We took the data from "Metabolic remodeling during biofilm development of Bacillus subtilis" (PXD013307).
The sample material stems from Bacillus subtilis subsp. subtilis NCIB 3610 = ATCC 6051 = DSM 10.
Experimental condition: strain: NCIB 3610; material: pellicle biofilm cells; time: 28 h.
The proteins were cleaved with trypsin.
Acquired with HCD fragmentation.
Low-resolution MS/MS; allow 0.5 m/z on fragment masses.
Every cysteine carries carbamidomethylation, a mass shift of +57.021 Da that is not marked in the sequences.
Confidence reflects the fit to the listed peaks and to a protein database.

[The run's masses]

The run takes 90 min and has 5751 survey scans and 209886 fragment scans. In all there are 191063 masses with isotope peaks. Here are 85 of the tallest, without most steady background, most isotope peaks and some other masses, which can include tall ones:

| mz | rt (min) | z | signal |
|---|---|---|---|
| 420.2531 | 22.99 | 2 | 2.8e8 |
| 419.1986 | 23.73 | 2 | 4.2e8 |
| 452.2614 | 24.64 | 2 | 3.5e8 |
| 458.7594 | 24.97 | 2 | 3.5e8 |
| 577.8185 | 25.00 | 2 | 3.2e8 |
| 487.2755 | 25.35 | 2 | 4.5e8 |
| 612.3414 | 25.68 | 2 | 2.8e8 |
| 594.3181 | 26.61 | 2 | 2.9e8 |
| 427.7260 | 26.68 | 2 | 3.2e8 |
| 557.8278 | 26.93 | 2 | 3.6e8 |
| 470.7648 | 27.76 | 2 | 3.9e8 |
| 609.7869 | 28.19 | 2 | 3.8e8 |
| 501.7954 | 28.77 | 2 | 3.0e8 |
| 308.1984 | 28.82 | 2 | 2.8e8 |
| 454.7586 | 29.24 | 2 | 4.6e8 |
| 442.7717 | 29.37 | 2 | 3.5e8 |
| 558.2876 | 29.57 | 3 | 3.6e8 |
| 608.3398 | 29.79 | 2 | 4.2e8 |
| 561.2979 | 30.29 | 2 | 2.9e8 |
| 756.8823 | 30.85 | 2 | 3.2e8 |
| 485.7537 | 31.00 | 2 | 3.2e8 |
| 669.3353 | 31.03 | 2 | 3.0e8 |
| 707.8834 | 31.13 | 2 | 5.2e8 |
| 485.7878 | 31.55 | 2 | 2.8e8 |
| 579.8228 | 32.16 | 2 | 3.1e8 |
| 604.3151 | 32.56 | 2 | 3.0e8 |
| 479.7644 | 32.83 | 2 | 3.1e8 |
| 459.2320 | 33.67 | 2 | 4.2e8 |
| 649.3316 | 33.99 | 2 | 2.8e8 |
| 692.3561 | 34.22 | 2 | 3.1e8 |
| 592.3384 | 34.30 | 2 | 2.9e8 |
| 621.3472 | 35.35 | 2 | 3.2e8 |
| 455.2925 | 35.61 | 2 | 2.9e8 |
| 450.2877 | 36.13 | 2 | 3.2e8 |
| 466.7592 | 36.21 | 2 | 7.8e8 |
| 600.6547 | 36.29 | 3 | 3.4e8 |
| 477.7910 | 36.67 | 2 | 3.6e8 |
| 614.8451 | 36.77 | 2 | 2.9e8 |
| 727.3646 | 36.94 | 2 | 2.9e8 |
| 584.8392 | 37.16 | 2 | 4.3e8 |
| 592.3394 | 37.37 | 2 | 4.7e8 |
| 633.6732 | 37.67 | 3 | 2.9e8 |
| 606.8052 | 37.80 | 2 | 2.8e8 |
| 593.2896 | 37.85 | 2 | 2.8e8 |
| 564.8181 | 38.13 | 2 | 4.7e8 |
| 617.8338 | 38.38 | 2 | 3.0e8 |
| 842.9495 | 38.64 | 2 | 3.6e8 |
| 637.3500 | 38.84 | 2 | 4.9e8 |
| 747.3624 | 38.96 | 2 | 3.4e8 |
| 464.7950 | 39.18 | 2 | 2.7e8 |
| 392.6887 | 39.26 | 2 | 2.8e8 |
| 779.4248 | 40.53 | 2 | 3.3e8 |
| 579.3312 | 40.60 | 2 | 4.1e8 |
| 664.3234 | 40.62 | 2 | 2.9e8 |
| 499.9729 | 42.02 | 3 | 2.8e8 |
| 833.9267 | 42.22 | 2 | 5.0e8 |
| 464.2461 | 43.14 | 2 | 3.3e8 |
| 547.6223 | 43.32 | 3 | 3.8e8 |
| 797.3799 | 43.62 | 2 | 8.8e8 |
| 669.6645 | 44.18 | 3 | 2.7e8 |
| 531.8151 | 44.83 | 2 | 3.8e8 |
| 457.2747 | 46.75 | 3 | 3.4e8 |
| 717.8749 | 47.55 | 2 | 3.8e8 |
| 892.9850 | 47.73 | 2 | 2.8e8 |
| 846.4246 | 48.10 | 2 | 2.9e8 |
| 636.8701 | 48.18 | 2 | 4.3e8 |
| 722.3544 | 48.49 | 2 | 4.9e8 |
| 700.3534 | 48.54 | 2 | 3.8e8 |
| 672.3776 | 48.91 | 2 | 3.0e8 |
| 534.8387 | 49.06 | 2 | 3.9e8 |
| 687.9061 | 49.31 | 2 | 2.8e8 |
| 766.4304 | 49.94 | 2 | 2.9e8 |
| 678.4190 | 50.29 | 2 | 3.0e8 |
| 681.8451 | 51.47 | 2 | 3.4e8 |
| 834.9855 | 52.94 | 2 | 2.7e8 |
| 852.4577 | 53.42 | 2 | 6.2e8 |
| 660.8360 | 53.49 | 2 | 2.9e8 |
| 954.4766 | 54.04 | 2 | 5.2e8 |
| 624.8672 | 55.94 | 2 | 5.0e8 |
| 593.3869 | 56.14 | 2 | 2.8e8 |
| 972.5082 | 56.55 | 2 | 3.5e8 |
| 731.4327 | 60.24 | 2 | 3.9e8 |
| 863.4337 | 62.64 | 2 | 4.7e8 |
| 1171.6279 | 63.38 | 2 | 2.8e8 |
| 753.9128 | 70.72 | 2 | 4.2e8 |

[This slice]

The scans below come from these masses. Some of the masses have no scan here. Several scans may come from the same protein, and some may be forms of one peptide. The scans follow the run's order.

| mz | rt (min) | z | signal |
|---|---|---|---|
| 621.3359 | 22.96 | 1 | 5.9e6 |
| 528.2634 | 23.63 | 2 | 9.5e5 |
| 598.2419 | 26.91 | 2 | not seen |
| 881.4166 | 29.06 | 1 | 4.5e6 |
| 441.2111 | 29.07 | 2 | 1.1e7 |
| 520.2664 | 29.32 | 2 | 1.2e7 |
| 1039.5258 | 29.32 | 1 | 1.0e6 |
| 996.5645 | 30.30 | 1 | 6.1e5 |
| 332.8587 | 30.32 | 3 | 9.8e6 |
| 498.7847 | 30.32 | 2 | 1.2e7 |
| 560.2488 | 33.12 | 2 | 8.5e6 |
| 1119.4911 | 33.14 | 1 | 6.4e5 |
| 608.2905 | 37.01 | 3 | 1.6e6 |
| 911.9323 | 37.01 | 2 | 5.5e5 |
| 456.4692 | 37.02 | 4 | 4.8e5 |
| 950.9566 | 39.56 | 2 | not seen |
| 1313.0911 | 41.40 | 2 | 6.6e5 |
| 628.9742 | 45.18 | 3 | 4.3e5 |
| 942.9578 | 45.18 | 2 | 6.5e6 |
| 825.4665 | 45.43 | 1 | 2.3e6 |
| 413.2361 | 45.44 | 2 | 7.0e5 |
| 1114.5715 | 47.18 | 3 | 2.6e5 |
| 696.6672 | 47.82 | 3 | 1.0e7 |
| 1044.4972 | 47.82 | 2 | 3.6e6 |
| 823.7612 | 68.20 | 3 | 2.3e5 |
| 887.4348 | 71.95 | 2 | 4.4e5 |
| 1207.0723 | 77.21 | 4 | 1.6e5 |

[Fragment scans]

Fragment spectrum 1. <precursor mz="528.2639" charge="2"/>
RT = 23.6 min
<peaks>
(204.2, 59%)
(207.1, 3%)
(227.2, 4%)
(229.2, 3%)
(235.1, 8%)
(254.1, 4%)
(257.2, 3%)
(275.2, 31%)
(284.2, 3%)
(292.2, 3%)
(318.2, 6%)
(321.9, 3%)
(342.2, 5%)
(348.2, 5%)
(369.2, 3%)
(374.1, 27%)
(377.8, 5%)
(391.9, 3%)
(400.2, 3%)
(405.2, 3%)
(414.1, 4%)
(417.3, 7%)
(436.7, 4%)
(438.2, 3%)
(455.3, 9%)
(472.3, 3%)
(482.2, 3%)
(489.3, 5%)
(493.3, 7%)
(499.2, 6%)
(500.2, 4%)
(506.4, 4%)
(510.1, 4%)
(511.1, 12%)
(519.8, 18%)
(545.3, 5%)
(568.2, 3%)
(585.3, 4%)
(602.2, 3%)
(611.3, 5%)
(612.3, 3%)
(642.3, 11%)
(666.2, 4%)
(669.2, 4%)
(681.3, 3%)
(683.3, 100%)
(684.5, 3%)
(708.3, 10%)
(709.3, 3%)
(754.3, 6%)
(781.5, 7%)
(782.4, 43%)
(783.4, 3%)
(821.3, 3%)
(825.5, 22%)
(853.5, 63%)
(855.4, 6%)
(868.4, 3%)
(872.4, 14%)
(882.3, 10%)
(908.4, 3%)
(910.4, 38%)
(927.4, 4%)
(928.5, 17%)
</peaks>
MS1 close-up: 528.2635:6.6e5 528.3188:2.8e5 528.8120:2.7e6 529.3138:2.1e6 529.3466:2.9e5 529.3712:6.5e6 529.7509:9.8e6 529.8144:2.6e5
Identified fragments:
204.2: y2 +GK
318.2: y3 +N
417.3: y4 +V
545.3: y5 +Q
708.3: y6 +Y
235.1: b2 +M[Oxidation]S
348.2: b3 +L
400.2: y4-NH3
493.3: b4-H2O
207.1: a2
611.3: a5
709.3: y6 isotope
Peptide candidates:
#1 M[Oxidation]SLYQVNGK, 0.99
Protein: Uncharacterized N-acetyltransferase YlbP (ylbP, O34468)

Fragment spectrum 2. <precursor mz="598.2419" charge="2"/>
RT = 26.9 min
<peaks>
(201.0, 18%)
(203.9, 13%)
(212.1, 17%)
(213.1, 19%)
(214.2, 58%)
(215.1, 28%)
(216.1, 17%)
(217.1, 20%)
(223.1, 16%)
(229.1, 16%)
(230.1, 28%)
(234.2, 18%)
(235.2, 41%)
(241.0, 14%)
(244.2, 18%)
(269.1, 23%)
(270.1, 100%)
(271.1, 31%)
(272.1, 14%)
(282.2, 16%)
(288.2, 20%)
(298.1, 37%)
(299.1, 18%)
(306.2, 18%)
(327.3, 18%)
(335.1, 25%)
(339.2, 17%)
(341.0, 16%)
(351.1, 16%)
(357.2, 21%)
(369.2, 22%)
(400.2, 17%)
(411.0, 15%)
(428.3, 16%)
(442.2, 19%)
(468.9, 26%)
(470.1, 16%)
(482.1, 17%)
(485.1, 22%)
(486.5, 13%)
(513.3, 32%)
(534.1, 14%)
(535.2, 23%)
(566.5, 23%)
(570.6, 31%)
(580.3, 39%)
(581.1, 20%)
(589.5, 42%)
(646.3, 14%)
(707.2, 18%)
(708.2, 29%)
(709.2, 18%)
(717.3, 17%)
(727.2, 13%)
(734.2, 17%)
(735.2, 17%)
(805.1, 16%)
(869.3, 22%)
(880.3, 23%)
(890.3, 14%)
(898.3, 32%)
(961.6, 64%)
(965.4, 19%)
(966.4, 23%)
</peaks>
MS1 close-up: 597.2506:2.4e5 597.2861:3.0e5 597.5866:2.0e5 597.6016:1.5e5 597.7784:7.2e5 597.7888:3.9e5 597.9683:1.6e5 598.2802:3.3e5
Identified fragments:
961.6: y7
235.2: b2 +SM[Oxidation]
217.1: b2-H2O
306.2: y2 or b3
468.9: b4 or y3
727.2: y5 or b6
890.3: y6 or b7
589.5: precursor-H2O^2+
Peptide candidates:
#1 SM[Oxidation]AYEEYMR, 0.99
Protein: Bacilliredoxin BrxA (brxA, P54170)

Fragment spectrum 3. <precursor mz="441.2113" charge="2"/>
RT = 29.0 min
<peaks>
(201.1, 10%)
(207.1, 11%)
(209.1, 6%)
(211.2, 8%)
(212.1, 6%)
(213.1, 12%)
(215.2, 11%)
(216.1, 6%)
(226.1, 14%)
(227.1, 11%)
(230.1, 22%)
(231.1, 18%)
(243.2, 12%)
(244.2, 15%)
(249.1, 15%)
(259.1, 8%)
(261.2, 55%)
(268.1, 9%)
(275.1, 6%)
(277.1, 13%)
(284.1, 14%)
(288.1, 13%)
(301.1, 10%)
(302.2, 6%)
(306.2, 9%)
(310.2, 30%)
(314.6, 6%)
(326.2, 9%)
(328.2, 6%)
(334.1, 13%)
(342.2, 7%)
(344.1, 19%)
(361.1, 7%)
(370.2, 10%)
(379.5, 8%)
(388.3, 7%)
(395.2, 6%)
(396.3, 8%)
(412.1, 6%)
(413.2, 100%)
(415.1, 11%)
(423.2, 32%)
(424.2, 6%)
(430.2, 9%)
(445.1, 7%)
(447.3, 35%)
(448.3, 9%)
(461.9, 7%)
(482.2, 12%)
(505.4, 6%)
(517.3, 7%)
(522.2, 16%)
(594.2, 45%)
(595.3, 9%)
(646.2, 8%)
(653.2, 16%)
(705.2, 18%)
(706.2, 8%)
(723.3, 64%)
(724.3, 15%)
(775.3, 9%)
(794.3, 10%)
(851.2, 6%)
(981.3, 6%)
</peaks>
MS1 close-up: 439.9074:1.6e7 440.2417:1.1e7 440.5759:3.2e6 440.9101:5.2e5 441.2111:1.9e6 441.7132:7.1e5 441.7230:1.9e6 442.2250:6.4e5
Identified fragments:
261.2: y2 +NK
447.3: y3 +W
594.2: y4 +F
723.3: y5 +E
794.3: y6 +A
288.1: b3 +SAE
243.2: y2-H2O
430.2: y3-NH3
448.3: y3 isotope
595.3: y4 isotope
724.3: y5 isotope
Peptide candidates:
#1 SAEFWNK, 0.99
Protein: Uncharacterized N-acetyltransferase YlbP (ylbP, O34468)

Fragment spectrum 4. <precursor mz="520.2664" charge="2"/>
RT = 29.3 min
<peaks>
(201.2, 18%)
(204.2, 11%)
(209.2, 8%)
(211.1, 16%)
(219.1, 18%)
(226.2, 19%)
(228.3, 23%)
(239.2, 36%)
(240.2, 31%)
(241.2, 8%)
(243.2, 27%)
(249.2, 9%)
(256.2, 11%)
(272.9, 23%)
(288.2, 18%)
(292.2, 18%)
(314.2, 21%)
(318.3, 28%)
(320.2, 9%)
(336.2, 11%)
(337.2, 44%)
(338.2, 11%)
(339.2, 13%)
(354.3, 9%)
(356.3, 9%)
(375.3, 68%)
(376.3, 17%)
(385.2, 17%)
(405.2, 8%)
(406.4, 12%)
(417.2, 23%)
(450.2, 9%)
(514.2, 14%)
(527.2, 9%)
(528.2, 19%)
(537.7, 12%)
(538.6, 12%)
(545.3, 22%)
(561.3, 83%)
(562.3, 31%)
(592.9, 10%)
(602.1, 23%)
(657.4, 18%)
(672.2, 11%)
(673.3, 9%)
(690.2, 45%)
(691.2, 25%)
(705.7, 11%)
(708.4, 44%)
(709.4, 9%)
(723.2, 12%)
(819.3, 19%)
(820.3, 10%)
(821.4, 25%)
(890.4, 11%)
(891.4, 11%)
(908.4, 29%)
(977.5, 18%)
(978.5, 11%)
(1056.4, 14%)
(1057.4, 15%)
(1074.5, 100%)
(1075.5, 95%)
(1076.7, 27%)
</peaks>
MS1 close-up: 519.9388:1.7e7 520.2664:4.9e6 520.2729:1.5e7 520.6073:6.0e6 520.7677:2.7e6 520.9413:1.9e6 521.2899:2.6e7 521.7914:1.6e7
Relative to scan 1, this peptide measures about 16.00 Da lighter. Recurring here: scan 1's y2, y3, y4, y5 and y6. Moved by the same mass: that scan's b2 to 219.1.
Identified fragments:
204.2: y2 +GK
318.3: y3 +N
417.2: y4 +V
209.2: y4^2+
545.3: y5 +Q
708.4: y6 +Y
821.4: y7 +L
908.4: y8 +S
219.1: b2 +MS
528.2: y5-NH3
890.4: y8-H2O
314.2: b3-H2O
819.3: b7-NH3
709.4: y6 isotope
820.3: b7-NH3 isotope
Peptide candidates:
#1 MSLYQVNGK, 0.99
Protein: Uncharacterized N-acetyltransferase YlbP (ylbP, O34468)

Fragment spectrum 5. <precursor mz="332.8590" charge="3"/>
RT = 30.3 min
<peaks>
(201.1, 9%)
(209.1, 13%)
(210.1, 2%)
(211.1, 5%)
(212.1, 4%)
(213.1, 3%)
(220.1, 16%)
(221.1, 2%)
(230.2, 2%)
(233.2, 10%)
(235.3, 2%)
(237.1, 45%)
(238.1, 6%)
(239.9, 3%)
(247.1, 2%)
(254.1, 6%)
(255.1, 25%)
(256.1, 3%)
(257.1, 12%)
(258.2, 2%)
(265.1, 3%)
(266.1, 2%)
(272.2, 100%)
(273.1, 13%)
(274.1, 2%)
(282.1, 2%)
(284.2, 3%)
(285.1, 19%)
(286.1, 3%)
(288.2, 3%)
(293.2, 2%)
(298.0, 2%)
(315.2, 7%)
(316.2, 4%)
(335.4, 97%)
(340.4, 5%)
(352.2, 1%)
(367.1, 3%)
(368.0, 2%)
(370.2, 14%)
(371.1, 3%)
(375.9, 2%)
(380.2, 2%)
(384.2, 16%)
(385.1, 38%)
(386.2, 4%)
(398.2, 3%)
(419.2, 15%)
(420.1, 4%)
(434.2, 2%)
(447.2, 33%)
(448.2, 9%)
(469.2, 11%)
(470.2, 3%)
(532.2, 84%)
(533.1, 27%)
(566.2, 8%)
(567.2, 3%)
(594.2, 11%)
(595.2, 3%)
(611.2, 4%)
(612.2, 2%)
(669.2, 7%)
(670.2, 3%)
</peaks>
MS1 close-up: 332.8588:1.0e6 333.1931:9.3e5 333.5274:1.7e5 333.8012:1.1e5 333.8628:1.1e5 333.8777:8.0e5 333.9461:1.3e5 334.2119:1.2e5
Identified fragments:
272.2: y2 +PR
385.1: y3 +I
532.2: y4 +F
669.2: y5 +H
335.4: y5^2+
233.2: b4^2+
447.2: b4-H2O
594.2: b5-H2O
201.1: a2
386.2: y3 isotope
448.2: b4-H2O isotope
533.1: y4 isotope
595.2: b5-H2O isotope
670.2: y5 isotope
Peptide candidates:
#1 EVVHFIPR, 0.99
Protein: Bacilliredoxin BrxA (brxA, P54170)

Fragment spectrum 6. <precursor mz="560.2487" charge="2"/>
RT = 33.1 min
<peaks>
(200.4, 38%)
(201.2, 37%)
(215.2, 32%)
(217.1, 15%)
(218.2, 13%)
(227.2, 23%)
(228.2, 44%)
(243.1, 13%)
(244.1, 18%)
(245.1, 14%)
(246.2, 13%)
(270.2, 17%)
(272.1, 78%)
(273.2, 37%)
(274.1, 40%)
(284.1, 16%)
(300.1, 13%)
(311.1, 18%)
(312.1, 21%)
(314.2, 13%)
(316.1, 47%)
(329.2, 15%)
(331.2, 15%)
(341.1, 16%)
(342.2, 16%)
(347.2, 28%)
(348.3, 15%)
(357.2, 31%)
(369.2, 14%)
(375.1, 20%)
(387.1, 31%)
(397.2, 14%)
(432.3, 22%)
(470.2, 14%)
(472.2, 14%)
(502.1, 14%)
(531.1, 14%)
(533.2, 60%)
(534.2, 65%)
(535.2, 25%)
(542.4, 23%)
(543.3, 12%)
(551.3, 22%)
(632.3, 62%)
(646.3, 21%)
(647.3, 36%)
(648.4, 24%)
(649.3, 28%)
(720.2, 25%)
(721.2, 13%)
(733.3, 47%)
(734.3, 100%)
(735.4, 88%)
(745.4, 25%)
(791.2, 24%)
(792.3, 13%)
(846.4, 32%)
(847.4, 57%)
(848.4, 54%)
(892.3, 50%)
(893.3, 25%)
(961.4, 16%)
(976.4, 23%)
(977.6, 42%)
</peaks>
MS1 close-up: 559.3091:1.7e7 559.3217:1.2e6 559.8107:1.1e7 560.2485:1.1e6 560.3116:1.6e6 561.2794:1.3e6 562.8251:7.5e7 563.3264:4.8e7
Identified fragments:
316.1: y2 +HC
387.1: y3 +A
502.1: y4 +D
649.3: y5 +F
720.2: y6 +A
791.2: y7 +A
892.3: y8 +T
228.2: b2 +NL
329.2: b3 +T
733.3: b7
369.2: y3-H2O
311.1: b3-H2O
312.1: b3-NH3
551.3: precursor-H2O^2+
721.2: y6 isotope
792.3: y7 isotope
893.3: y8 isotope
Peptide candidates:
#1 NLTAAFDAHC, 0.99
Protein: Bacilliredoxin BrxA (brxA, P54170)

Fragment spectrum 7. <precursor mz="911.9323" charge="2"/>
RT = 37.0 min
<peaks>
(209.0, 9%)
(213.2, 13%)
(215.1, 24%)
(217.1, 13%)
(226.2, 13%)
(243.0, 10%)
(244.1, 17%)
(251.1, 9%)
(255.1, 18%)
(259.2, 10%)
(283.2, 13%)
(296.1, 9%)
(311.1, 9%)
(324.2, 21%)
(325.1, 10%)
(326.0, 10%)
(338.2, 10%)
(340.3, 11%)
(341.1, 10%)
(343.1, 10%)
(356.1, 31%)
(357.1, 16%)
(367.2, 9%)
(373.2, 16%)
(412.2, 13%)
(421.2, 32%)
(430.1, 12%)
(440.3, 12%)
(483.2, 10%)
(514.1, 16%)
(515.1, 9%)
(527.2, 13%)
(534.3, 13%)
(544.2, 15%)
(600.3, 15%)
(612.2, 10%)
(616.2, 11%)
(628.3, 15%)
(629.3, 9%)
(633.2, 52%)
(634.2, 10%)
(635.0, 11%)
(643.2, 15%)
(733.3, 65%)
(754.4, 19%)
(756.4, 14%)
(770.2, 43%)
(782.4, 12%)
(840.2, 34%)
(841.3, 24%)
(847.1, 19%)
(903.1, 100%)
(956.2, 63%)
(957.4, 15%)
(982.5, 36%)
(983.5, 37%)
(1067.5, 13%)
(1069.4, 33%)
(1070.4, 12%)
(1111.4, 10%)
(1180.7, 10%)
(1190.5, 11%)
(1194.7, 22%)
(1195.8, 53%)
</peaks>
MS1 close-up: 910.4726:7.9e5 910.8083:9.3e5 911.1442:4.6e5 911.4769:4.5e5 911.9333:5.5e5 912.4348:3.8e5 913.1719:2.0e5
Identified fragments:
421.2: y3 +MDR
633.2: y5 +PD
770.2: y6 +H
956.2: y7 +W
1069.4: y8 +I
244.1: b2 +DK
430.1: b4 +GE
544.2: b5 +N
754.4: b7 +PL
1190.5: b10 +IWH
616.2: y5-NH3
226.2: b2-H2O
283.2: b3-H2O
412.2: b4-H2O
527.2: b5-NH3
903.1: precursor-H2O^2+
634.2: y5 isotope
957.4: y7 isotope
1070.4: y8 isotope
Peptide candidates:
#1 DKGENPLIWHPDMDR, 0.99
Protein: Uncharacterized N-acetyltransferase YlbP (ylbP, O34468)

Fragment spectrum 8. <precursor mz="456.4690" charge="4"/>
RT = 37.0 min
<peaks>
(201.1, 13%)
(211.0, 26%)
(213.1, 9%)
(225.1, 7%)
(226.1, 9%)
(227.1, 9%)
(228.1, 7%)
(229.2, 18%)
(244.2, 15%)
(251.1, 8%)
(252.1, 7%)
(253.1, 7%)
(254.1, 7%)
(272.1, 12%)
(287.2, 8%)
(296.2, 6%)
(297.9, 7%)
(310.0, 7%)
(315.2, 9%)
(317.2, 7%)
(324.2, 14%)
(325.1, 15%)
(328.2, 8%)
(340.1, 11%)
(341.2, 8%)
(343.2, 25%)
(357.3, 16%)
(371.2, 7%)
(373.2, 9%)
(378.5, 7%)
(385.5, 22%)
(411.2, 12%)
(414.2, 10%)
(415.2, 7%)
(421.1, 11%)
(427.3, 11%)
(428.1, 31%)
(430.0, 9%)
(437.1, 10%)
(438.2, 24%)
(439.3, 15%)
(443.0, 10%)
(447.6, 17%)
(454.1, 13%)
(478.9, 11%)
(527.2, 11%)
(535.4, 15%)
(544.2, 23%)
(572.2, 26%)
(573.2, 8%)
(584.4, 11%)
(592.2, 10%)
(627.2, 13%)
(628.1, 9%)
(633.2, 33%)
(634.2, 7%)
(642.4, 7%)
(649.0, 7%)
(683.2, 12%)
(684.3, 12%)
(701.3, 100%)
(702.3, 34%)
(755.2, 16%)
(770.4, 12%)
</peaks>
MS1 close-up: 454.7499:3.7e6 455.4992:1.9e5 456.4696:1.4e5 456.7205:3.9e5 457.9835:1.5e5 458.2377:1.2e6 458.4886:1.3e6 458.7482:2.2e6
The same neutral mass as scan 7, at another charge and at about the same time. The peaks in common include that scan's b2, b5, y3, y5 and y6.
Identified fragments:
421.1: y3 +MDR
633.2: y5 +PD
317.2: y5^2+
770.4: y6 +H
478.9: y7^2+ +W
535.4: y8^2+ +I
244.2: b2 +DK
544.2: b5 +GEN
226.1: b2-H2O
634.2: y5 isotope
Peptide candidates:
#1 DKGENPLIWHPDMDR, 0.99
Protein: Uncharacterized N-acetyltransferase YlbP (ylbP, O34468)

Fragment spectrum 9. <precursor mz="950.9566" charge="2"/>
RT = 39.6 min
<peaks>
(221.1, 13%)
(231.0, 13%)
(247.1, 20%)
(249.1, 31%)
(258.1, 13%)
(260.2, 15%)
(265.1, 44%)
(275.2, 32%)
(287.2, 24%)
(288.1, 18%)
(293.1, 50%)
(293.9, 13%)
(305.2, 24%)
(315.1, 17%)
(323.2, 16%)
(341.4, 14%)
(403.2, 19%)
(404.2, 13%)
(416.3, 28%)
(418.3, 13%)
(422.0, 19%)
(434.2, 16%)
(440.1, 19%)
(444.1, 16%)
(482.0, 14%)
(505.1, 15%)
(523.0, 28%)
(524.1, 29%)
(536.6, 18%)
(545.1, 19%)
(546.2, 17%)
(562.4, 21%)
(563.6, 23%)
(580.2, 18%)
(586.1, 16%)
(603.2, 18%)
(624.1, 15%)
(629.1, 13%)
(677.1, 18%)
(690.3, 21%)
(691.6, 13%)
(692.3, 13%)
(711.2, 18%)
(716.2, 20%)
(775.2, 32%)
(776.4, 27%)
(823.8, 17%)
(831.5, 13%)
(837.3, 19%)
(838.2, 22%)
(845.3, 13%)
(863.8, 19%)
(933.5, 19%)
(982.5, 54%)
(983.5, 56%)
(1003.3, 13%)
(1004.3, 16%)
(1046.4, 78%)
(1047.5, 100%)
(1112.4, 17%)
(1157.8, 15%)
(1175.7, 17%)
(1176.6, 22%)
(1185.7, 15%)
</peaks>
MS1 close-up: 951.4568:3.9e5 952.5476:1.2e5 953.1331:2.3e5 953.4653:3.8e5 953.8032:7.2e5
Identified fragments:
260.2: y2 +LK
444.1: y4 +AL
775.2: y7 +PSM[Oxidation]
1046.4: y10 +PSS
1175.7: y11 +E
293.1: b2 +EY
440.1: b3 +F
845.3: y8-NH3
422.0: b3-H2O
523.0: b4-H2O
580.2: b5-H2O
837.3: b7-H2O
838.2: b7-NH3
265.1: a2
Peptide candidates:
#1 EYFTGQEPSSPSM[Oxidation]ALLK, 0.90
Protein: Bacilliredoxin BrxA (brxA, P54170)

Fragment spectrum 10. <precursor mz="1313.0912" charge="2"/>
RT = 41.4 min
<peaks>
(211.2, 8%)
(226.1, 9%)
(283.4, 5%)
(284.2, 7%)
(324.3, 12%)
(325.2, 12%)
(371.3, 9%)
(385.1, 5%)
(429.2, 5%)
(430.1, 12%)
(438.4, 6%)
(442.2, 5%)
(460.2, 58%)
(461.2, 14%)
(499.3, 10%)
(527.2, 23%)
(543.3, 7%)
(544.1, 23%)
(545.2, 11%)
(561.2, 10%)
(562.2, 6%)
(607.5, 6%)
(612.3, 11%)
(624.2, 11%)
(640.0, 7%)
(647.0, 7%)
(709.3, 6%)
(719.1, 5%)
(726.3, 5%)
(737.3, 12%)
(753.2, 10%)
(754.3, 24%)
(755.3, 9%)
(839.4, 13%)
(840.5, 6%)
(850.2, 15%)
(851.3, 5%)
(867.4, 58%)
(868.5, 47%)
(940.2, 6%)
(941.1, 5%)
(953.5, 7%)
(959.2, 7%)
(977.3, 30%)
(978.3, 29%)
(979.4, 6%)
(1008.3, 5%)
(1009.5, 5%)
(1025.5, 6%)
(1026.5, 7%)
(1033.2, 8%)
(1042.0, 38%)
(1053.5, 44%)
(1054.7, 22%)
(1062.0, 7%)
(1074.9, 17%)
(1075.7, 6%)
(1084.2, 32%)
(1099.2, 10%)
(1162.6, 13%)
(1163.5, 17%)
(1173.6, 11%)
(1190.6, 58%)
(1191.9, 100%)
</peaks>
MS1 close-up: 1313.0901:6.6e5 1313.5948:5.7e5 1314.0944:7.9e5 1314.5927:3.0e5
Compared with scan 7, this peptide measures about 802.32 Da heavier. Recurring here: that scan's b4, b5, b7 and b10.
Identified fragments:
460.2: y5
561.2: y6 +T
977.3: y9 +REM
612.3: y11^2+ +MD
1163.5: y20^2+
1191.9: y21^2+ +G
430.1: b4
544.1: b5 +N
754.3: b7 +PL
867.4: b8 +I
1053.5: b9 +W
1190.6: b10 +H
442.2: y5-H2O
543.3: y6-H2O
226.1: b2-H2O
284.2: b3-NH3
527.2: b5-NH3
624.2: b6-NH3
737.3: b7-NH3
850.2: b8-NH3
1173.6: b10-NH3
726.3: a7
839.4: a8
1025.5: a9
1162.6: a10
461.2: y5 isotope
755.3: b7 isotope
851.3: b8-NH3 isotope
1054.7: b9 isotope
Peptide candidates:
#1 DKGENPLIWHPDMDREMTPGESA, 0.99
Protein: Uncharacterized N-acetyltransferase YlbP (ylbP, O34468)

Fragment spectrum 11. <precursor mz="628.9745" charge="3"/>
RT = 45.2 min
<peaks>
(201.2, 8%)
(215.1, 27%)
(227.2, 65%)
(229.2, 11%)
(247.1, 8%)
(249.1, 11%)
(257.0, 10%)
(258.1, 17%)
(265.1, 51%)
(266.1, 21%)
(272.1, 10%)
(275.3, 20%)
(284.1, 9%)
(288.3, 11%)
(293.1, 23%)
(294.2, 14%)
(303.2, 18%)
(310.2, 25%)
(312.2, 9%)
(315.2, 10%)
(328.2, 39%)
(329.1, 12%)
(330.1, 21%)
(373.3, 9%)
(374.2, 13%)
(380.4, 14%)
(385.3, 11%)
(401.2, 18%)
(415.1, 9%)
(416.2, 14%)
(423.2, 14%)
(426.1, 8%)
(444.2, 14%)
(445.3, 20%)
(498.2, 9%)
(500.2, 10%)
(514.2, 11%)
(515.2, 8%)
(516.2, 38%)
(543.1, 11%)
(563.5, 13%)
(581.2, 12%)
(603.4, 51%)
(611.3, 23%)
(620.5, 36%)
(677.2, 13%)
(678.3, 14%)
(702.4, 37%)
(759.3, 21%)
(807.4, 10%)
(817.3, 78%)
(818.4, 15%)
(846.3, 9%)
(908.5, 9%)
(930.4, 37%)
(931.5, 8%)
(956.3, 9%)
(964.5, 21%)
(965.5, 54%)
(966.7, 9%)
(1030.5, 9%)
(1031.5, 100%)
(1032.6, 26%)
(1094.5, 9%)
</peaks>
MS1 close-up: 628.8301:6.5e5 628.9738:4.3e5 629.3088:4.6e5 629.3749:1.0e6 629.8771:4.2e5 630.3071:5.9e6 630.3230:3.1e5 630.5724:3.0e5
Relative to scan 9, this peptide measures about 16.00 Da lighter. The peaks in common include that scan's b2 and y4. Moved by the same mass: that scan's y7 to 759.3, y10 to 1030.5.
Identified fragments:
373.3: y3 +LLK
444.2: y4 +A
288.3: y5^2+ +M
759.3: y7 +PS
380.4: y7^2+
846.3: y8 +S
1030.5: y10 +PS
516.2: y10^2+
293.1: b2 +EY
603.4: b11-H2O^2+
265.1: a2
Peptide candidates:
#1 EYFTGQEPSSPSMALLK, 0.90
Protein: Bacilliredoxin BrxA (brxA, P54170)

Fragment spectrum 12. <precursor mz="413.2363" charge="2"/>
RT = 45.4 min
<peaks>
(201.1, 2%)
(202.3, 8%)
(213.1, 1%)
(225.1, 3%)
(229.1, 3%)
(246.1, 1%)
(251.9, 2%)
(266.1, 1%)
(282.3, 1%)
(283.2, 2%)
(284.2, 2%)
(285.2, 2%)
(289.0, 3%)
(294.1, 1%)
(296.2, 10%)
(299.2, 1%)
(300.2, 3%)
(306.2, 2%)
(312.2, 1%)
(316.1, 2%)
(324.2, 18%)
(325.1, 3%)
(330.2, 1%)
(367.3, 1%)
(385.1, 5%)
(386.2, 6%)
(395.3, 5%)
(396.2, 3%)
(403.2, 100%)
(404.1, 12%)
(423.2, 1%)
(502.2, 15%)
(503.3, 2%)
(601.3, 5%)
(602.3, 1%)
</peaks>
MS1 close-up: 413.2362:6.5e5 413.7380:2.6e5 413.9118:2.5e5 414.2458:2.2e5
Identified fragments:
403.2: y3 +PMR
502.2: y4 +V
601.3: y5 +V
225.1: b2 +[Gln->pyro-Glu]-QL
324.2: b3 +V
289.0: y2-NH3
385.1: y3-H2O
386.2: y3-NH3
296.2: a3
395.3: a4
404.1: y3 isotope
602.3: y5 isotope
Peptide candidates:
#1 [Gln->pyro-Glu]-QLVVPMR, 0.99
Protein: Bacilliredoxin BrxA (brxA, P54170)

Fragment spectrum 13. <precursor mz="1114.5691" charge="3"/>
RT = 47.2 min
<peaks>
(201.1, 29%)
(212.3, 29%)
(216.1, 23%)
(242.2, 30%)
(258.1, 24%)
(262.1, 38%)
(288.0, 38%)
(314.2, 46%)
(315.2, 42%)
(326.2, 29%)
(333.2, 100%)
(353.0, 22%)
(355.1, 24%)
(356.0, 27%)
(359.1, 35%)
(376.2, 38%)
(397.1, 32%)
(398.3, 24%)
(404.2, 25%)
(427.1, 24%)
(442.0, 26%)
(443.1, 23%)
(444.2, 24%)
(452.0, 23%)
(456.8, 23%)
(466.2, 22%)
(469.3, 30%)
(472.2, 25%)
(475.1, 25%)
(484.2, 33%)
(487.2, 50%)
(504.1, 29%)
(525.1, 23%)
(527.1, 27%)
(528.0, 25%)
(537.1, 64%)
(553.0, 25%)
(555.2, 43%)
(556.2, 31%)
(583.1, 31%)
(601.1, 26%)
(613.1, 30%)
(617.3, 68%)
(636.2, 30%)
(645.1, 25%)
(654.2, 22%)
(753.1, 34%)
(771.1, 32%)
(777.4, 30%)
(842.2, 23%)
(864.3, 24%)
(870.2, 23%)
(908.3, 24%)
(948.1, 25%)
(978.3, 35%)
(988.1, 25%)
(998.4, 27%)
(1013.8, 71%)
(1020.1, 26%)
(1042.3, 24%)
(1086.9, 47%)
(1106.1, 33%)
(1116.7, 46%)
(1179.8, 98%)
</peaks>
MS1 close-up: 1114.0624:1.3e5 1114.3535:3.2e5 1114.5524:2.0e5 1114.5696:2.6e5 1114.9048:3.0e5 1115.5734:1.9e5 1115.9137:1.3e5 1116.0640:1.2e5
Identified fragments:
262.1: y2 +DK
376.2: y3 +N
504.1: y4 +Q
617.3: y5 +L
978.3: y19^2+
1086.9: y21^2+ +CG
1179.8: y23^2+ +SV
201.1: b2 +AE
258.1: b3 +G
359.1: b4 +T
487.2: y4-NH3
555.2: b6-H2O
Peptide candidates:
#1 AEGTTLVVVNSVCGCAAGLARPAATQAVLQNDK, 0.90
Protein: Bacilliredoxin BrxA (brxA, P54170)

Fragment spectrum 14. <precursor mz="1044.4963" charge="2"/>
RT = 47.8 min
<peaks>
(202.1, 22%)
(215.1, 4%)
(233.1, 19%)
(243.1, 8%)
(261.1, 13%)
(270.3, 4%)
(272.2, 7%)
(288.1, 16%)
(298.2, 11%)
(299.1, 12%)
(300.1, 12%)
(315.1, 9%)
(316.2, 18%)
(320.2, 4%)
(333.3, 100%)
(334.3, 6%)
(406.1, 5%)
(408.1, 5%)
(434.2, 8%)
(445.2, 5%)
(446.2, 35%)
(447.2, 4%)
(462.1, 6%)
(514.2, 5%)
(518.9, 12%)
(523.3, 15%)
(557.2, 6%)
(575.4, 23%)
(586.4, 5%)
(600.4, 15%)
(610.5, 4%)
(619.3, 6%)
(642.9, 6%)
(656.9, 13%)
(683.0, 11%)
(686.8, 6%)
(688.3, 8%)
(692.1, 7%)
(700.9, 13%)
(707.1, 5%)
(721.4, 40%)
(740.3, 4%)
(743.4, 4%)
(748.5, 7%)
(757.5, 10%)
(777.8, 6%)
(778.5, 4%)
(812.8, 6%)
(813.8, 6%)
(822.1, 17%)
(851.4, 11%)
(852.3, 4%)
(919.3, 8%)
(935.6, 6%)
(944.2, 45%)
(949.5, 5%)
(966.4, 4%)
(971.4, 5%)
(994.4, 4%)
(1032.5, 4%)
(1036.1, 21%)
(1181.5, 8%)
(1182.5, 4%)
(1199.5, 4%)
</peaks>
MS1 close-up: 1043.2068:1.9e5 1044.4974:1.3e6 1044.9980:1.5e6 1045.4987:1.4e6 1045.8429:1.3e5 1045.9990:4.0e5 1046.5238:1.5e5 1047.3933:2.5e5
Identified fragments:
333.3: y2 +WK
446.2: y3 +L
575.4: y4 +E
688.3: y5 +L
851.4: y6 +Y
683.0: y10^2+
740.3: y11^2+ +D
944.2: y14^2+ +PYF
202.1: b2 +SN
299.1: b3 +P
462.1: b4 +Y
994.4: b8
700.9: b11^2+ +QDY
757.5: b12^2+ +L
822.1: b13^2+ +E
315.1: y2-H2O
316.2: y2-NH3
949.5: y7-NH3
445.2: b4-NH3
434.2: a4
447.2: y3 isotope
852.3: y6 isotope
Peptide candidates:
#1 SNPYFDNRQDYLELWK, 0.99
Protein: Uncharacterized N-acetyltransferase YlbP (ylbP, O34468)

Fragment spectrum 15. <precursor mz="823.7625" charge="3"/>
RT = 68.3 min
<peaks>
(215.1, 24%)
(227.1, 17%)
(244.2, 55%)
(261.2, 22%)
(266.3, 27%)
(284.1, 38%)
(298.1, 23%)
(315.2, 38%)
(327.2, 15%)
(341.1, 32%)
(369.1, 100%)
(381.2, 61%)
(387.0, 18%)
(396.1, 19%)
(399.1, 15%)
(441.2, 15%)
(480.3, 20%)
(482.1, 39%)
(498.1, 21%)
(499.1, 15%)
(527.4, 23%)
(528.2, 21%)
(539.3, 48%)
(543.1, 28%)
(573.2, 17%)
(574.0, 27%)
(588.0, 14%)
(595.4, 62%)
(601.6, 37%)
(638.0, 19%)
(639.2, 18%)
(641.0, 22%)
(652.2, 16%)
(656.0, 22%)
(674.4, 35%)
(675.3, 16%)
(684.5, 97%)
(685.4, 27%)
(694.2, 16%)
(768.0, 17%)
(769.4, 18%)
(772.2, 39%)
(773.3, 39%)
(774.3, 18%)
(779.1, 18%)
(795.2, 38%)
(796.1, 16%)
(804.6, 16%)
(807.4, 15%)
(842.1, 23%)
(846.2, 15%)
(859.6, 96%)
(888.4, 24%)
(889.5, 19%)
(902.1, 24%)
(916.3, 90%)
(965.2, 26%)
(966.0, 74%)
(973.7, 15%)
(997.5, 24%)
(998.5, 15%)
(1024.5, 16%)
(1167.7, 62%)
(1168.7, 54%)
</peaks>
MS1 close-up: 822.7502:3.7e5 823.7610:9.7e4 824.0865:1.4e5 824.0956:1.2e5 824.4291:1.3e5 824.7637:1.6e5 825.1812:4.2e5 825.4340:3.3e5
Identified fragments: nothing assigned
Peptide candidates: unknown

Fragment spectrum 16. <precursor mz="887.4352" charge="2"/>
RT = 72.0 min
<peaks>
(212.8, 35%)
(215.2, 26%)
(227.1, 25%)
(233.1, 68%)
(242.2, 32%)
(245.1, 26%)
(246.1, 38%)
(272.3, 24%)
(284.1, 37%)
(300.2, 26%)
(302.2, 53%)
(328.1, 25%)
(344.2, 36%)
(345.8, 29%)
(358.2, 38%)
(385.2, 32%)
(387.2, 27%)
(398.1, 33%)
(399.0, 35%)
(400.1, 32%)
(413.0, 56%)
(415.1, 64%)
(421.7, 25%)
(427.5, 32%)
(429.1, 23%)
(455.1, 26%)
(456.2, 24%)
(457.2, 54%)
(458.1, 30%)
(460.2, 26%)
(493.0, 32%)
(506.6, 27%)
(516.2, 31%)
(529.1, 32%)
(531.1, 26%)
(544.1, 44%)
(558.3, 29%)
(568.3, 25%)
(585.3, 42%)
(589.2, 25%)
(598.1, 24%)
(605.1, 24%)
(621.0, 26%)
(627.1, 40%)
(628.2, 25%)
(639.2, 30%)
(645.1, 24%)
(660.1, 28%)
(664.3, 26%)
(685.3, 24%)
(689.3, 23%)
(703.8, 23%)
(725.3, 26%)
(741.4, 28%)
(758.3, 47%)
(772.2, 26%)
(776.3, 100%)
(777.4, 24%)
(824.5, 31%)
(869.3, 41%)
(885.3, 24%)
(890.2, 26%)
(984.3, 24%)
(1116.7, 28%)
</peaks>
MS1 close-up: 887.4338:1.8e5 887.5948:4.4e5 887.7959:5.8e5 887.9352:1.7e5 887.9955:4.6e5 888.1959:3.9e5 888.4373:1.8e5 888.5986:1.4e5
Identified fragments:
233.1: y2 +TL
776.3: y7
245.1: b2 +ED
345.8: b3 +T
493.0: b4 +F
621.0: b5 +Q
885.3: b7 +TY
227.1: b2-H2O
328.1: b3-H2O
777.4: y7 isotope
Peptide candidates:
#1 EDTFQTYLPGFLETL, 0.99
Protein: Uncharacterized HTH-type transcriptional regulator YceK (yceK, O34464)

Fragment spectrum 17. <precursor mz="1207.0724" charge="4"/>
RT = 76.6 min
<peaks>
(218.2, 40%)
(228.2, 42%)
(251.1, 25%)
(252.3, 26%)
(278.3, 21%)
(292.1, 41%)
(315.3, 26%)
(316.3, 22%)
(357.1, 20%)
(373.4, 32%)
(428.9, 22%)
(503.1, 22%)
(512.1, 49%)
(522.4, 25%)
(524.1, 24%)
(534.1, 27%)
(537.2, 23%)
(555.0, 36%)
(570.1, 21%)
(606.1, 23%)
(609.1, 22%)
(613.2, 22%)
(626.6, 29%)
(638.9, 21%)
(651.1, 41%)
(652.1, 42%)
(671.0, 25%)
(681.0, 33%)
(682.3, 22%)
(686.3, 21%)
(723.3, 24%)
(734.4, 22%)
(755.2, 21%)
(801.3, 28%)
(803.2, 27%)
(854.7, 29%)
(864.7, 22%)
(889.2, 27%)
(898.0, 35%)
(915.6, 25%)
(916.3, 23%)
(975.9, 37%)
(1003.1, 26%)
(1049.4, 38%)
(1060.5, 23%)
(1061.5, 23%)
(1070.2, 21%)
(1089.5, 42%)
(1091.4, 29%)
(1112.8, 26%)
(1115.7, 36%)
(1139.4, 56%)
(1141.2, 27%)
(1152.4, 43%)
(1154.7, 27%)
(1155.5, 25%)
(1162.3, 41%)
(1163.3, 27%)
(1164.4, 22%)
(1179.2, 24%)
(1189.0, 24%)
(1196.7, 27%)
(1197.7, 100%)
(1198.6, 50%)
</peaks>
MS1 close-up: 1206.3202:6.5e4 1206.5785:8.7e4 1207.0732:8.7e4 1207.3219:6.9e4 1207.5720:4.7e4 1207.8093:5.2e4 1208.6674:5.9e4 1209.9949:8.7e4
Identified fragments: nothing assigned
Peptide candidates: no confident match

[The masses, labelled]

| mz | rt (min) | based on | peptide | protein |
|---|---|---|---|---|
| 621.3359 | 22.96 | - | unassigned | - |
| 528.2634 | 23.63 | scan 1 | M[Oxidation]SLYQVNGK | ylbP |
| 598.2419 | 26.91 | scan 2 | SM[Oxidation]AYEEYMR | brxA |
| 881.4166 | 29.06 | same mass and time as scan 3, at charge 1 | SAEFWNK | ylbP |
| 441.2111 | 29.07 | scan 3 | SAEFWNK | ylbP |
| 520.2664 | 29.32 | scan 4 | MSLYQVNGK | ylbP |
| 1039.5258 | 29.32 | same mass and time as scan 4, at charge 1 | MSLYQVNGK | ylbP |
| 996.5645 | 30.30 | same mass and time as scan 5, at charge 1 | EVVHFIPR | brxA |
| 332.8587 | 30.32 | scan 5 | EVVHFIPR | brxA |
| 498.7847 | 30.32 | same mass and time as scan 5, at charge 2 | EVVHFIPR | brxA |
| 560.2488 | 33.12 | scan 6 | NLTAAFDAHC | brxA |
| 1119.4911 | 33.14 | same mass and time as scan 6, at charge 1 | NLTAAFDAHC | brxA |
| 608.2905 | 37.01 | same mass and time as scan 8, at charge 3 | DKGENPLIWHPDMDR | ylbP |
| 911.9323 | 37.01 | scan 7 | DKGENPLIWHPDMDR | ylbP |
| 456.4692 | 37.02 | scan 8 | DKGENPLIWHPDMDR | ylbP |
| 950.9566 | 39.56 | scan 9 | EYFTGQEPSSPSM[Oxidation]ALLK | brxA |
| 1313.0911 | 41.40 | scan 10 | DKGENPLIWHPDMDREMTPGESA | ylbP |
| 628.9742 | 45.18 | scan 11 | EYFTGQEPSSPSMALLK | brxA |
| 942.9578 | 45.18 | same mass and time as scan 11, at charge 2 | EYFTGQEPSSPSMALLK | brxA |
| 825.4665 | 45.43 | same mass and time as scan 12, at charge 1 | [Gln->pyro-Glu]-QLVVPMR | brxA |
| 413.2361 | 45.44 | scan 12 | [Gln->pyro-Glu]-QLVVPMR | brxA |
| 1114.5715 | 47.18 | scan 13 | AEGTTLVVVNSVCGCAAGLARPAATQAVLQNDK | brxA |
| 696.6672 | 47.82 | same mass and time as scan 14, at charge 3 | SNPYFDNRQDYLELWK | ylbP |
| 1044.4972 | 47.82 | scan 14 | SNPYFDNRQDYLELWK | ylbP |
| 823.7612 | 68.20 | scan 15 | unassigned | - |
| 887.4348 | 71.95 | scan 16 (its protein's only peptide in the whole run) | EDTFQTYLPGFLETL | yceK (rests on one peptide) |
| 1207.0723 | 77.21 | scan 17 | unassigned | - |

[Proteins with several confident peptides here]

- Scans 1, 3, 4, 7, 8, 10 and 14: 5 peptides of Uncharacterized N-acetyltransferase YlbP (ylbP, O34468). These scans cover residues 60-84, 119-125 and 138-160 of its 160 residues.
- Scans 2, 5, 6, 9, 11, 12 and 13: 6 peptides of Bacilliredoxin BrxA (brxA, P54170). These scans cover residues 2-17, 41-73, 95-111, 114-121 and 135-144 of its 144 residues.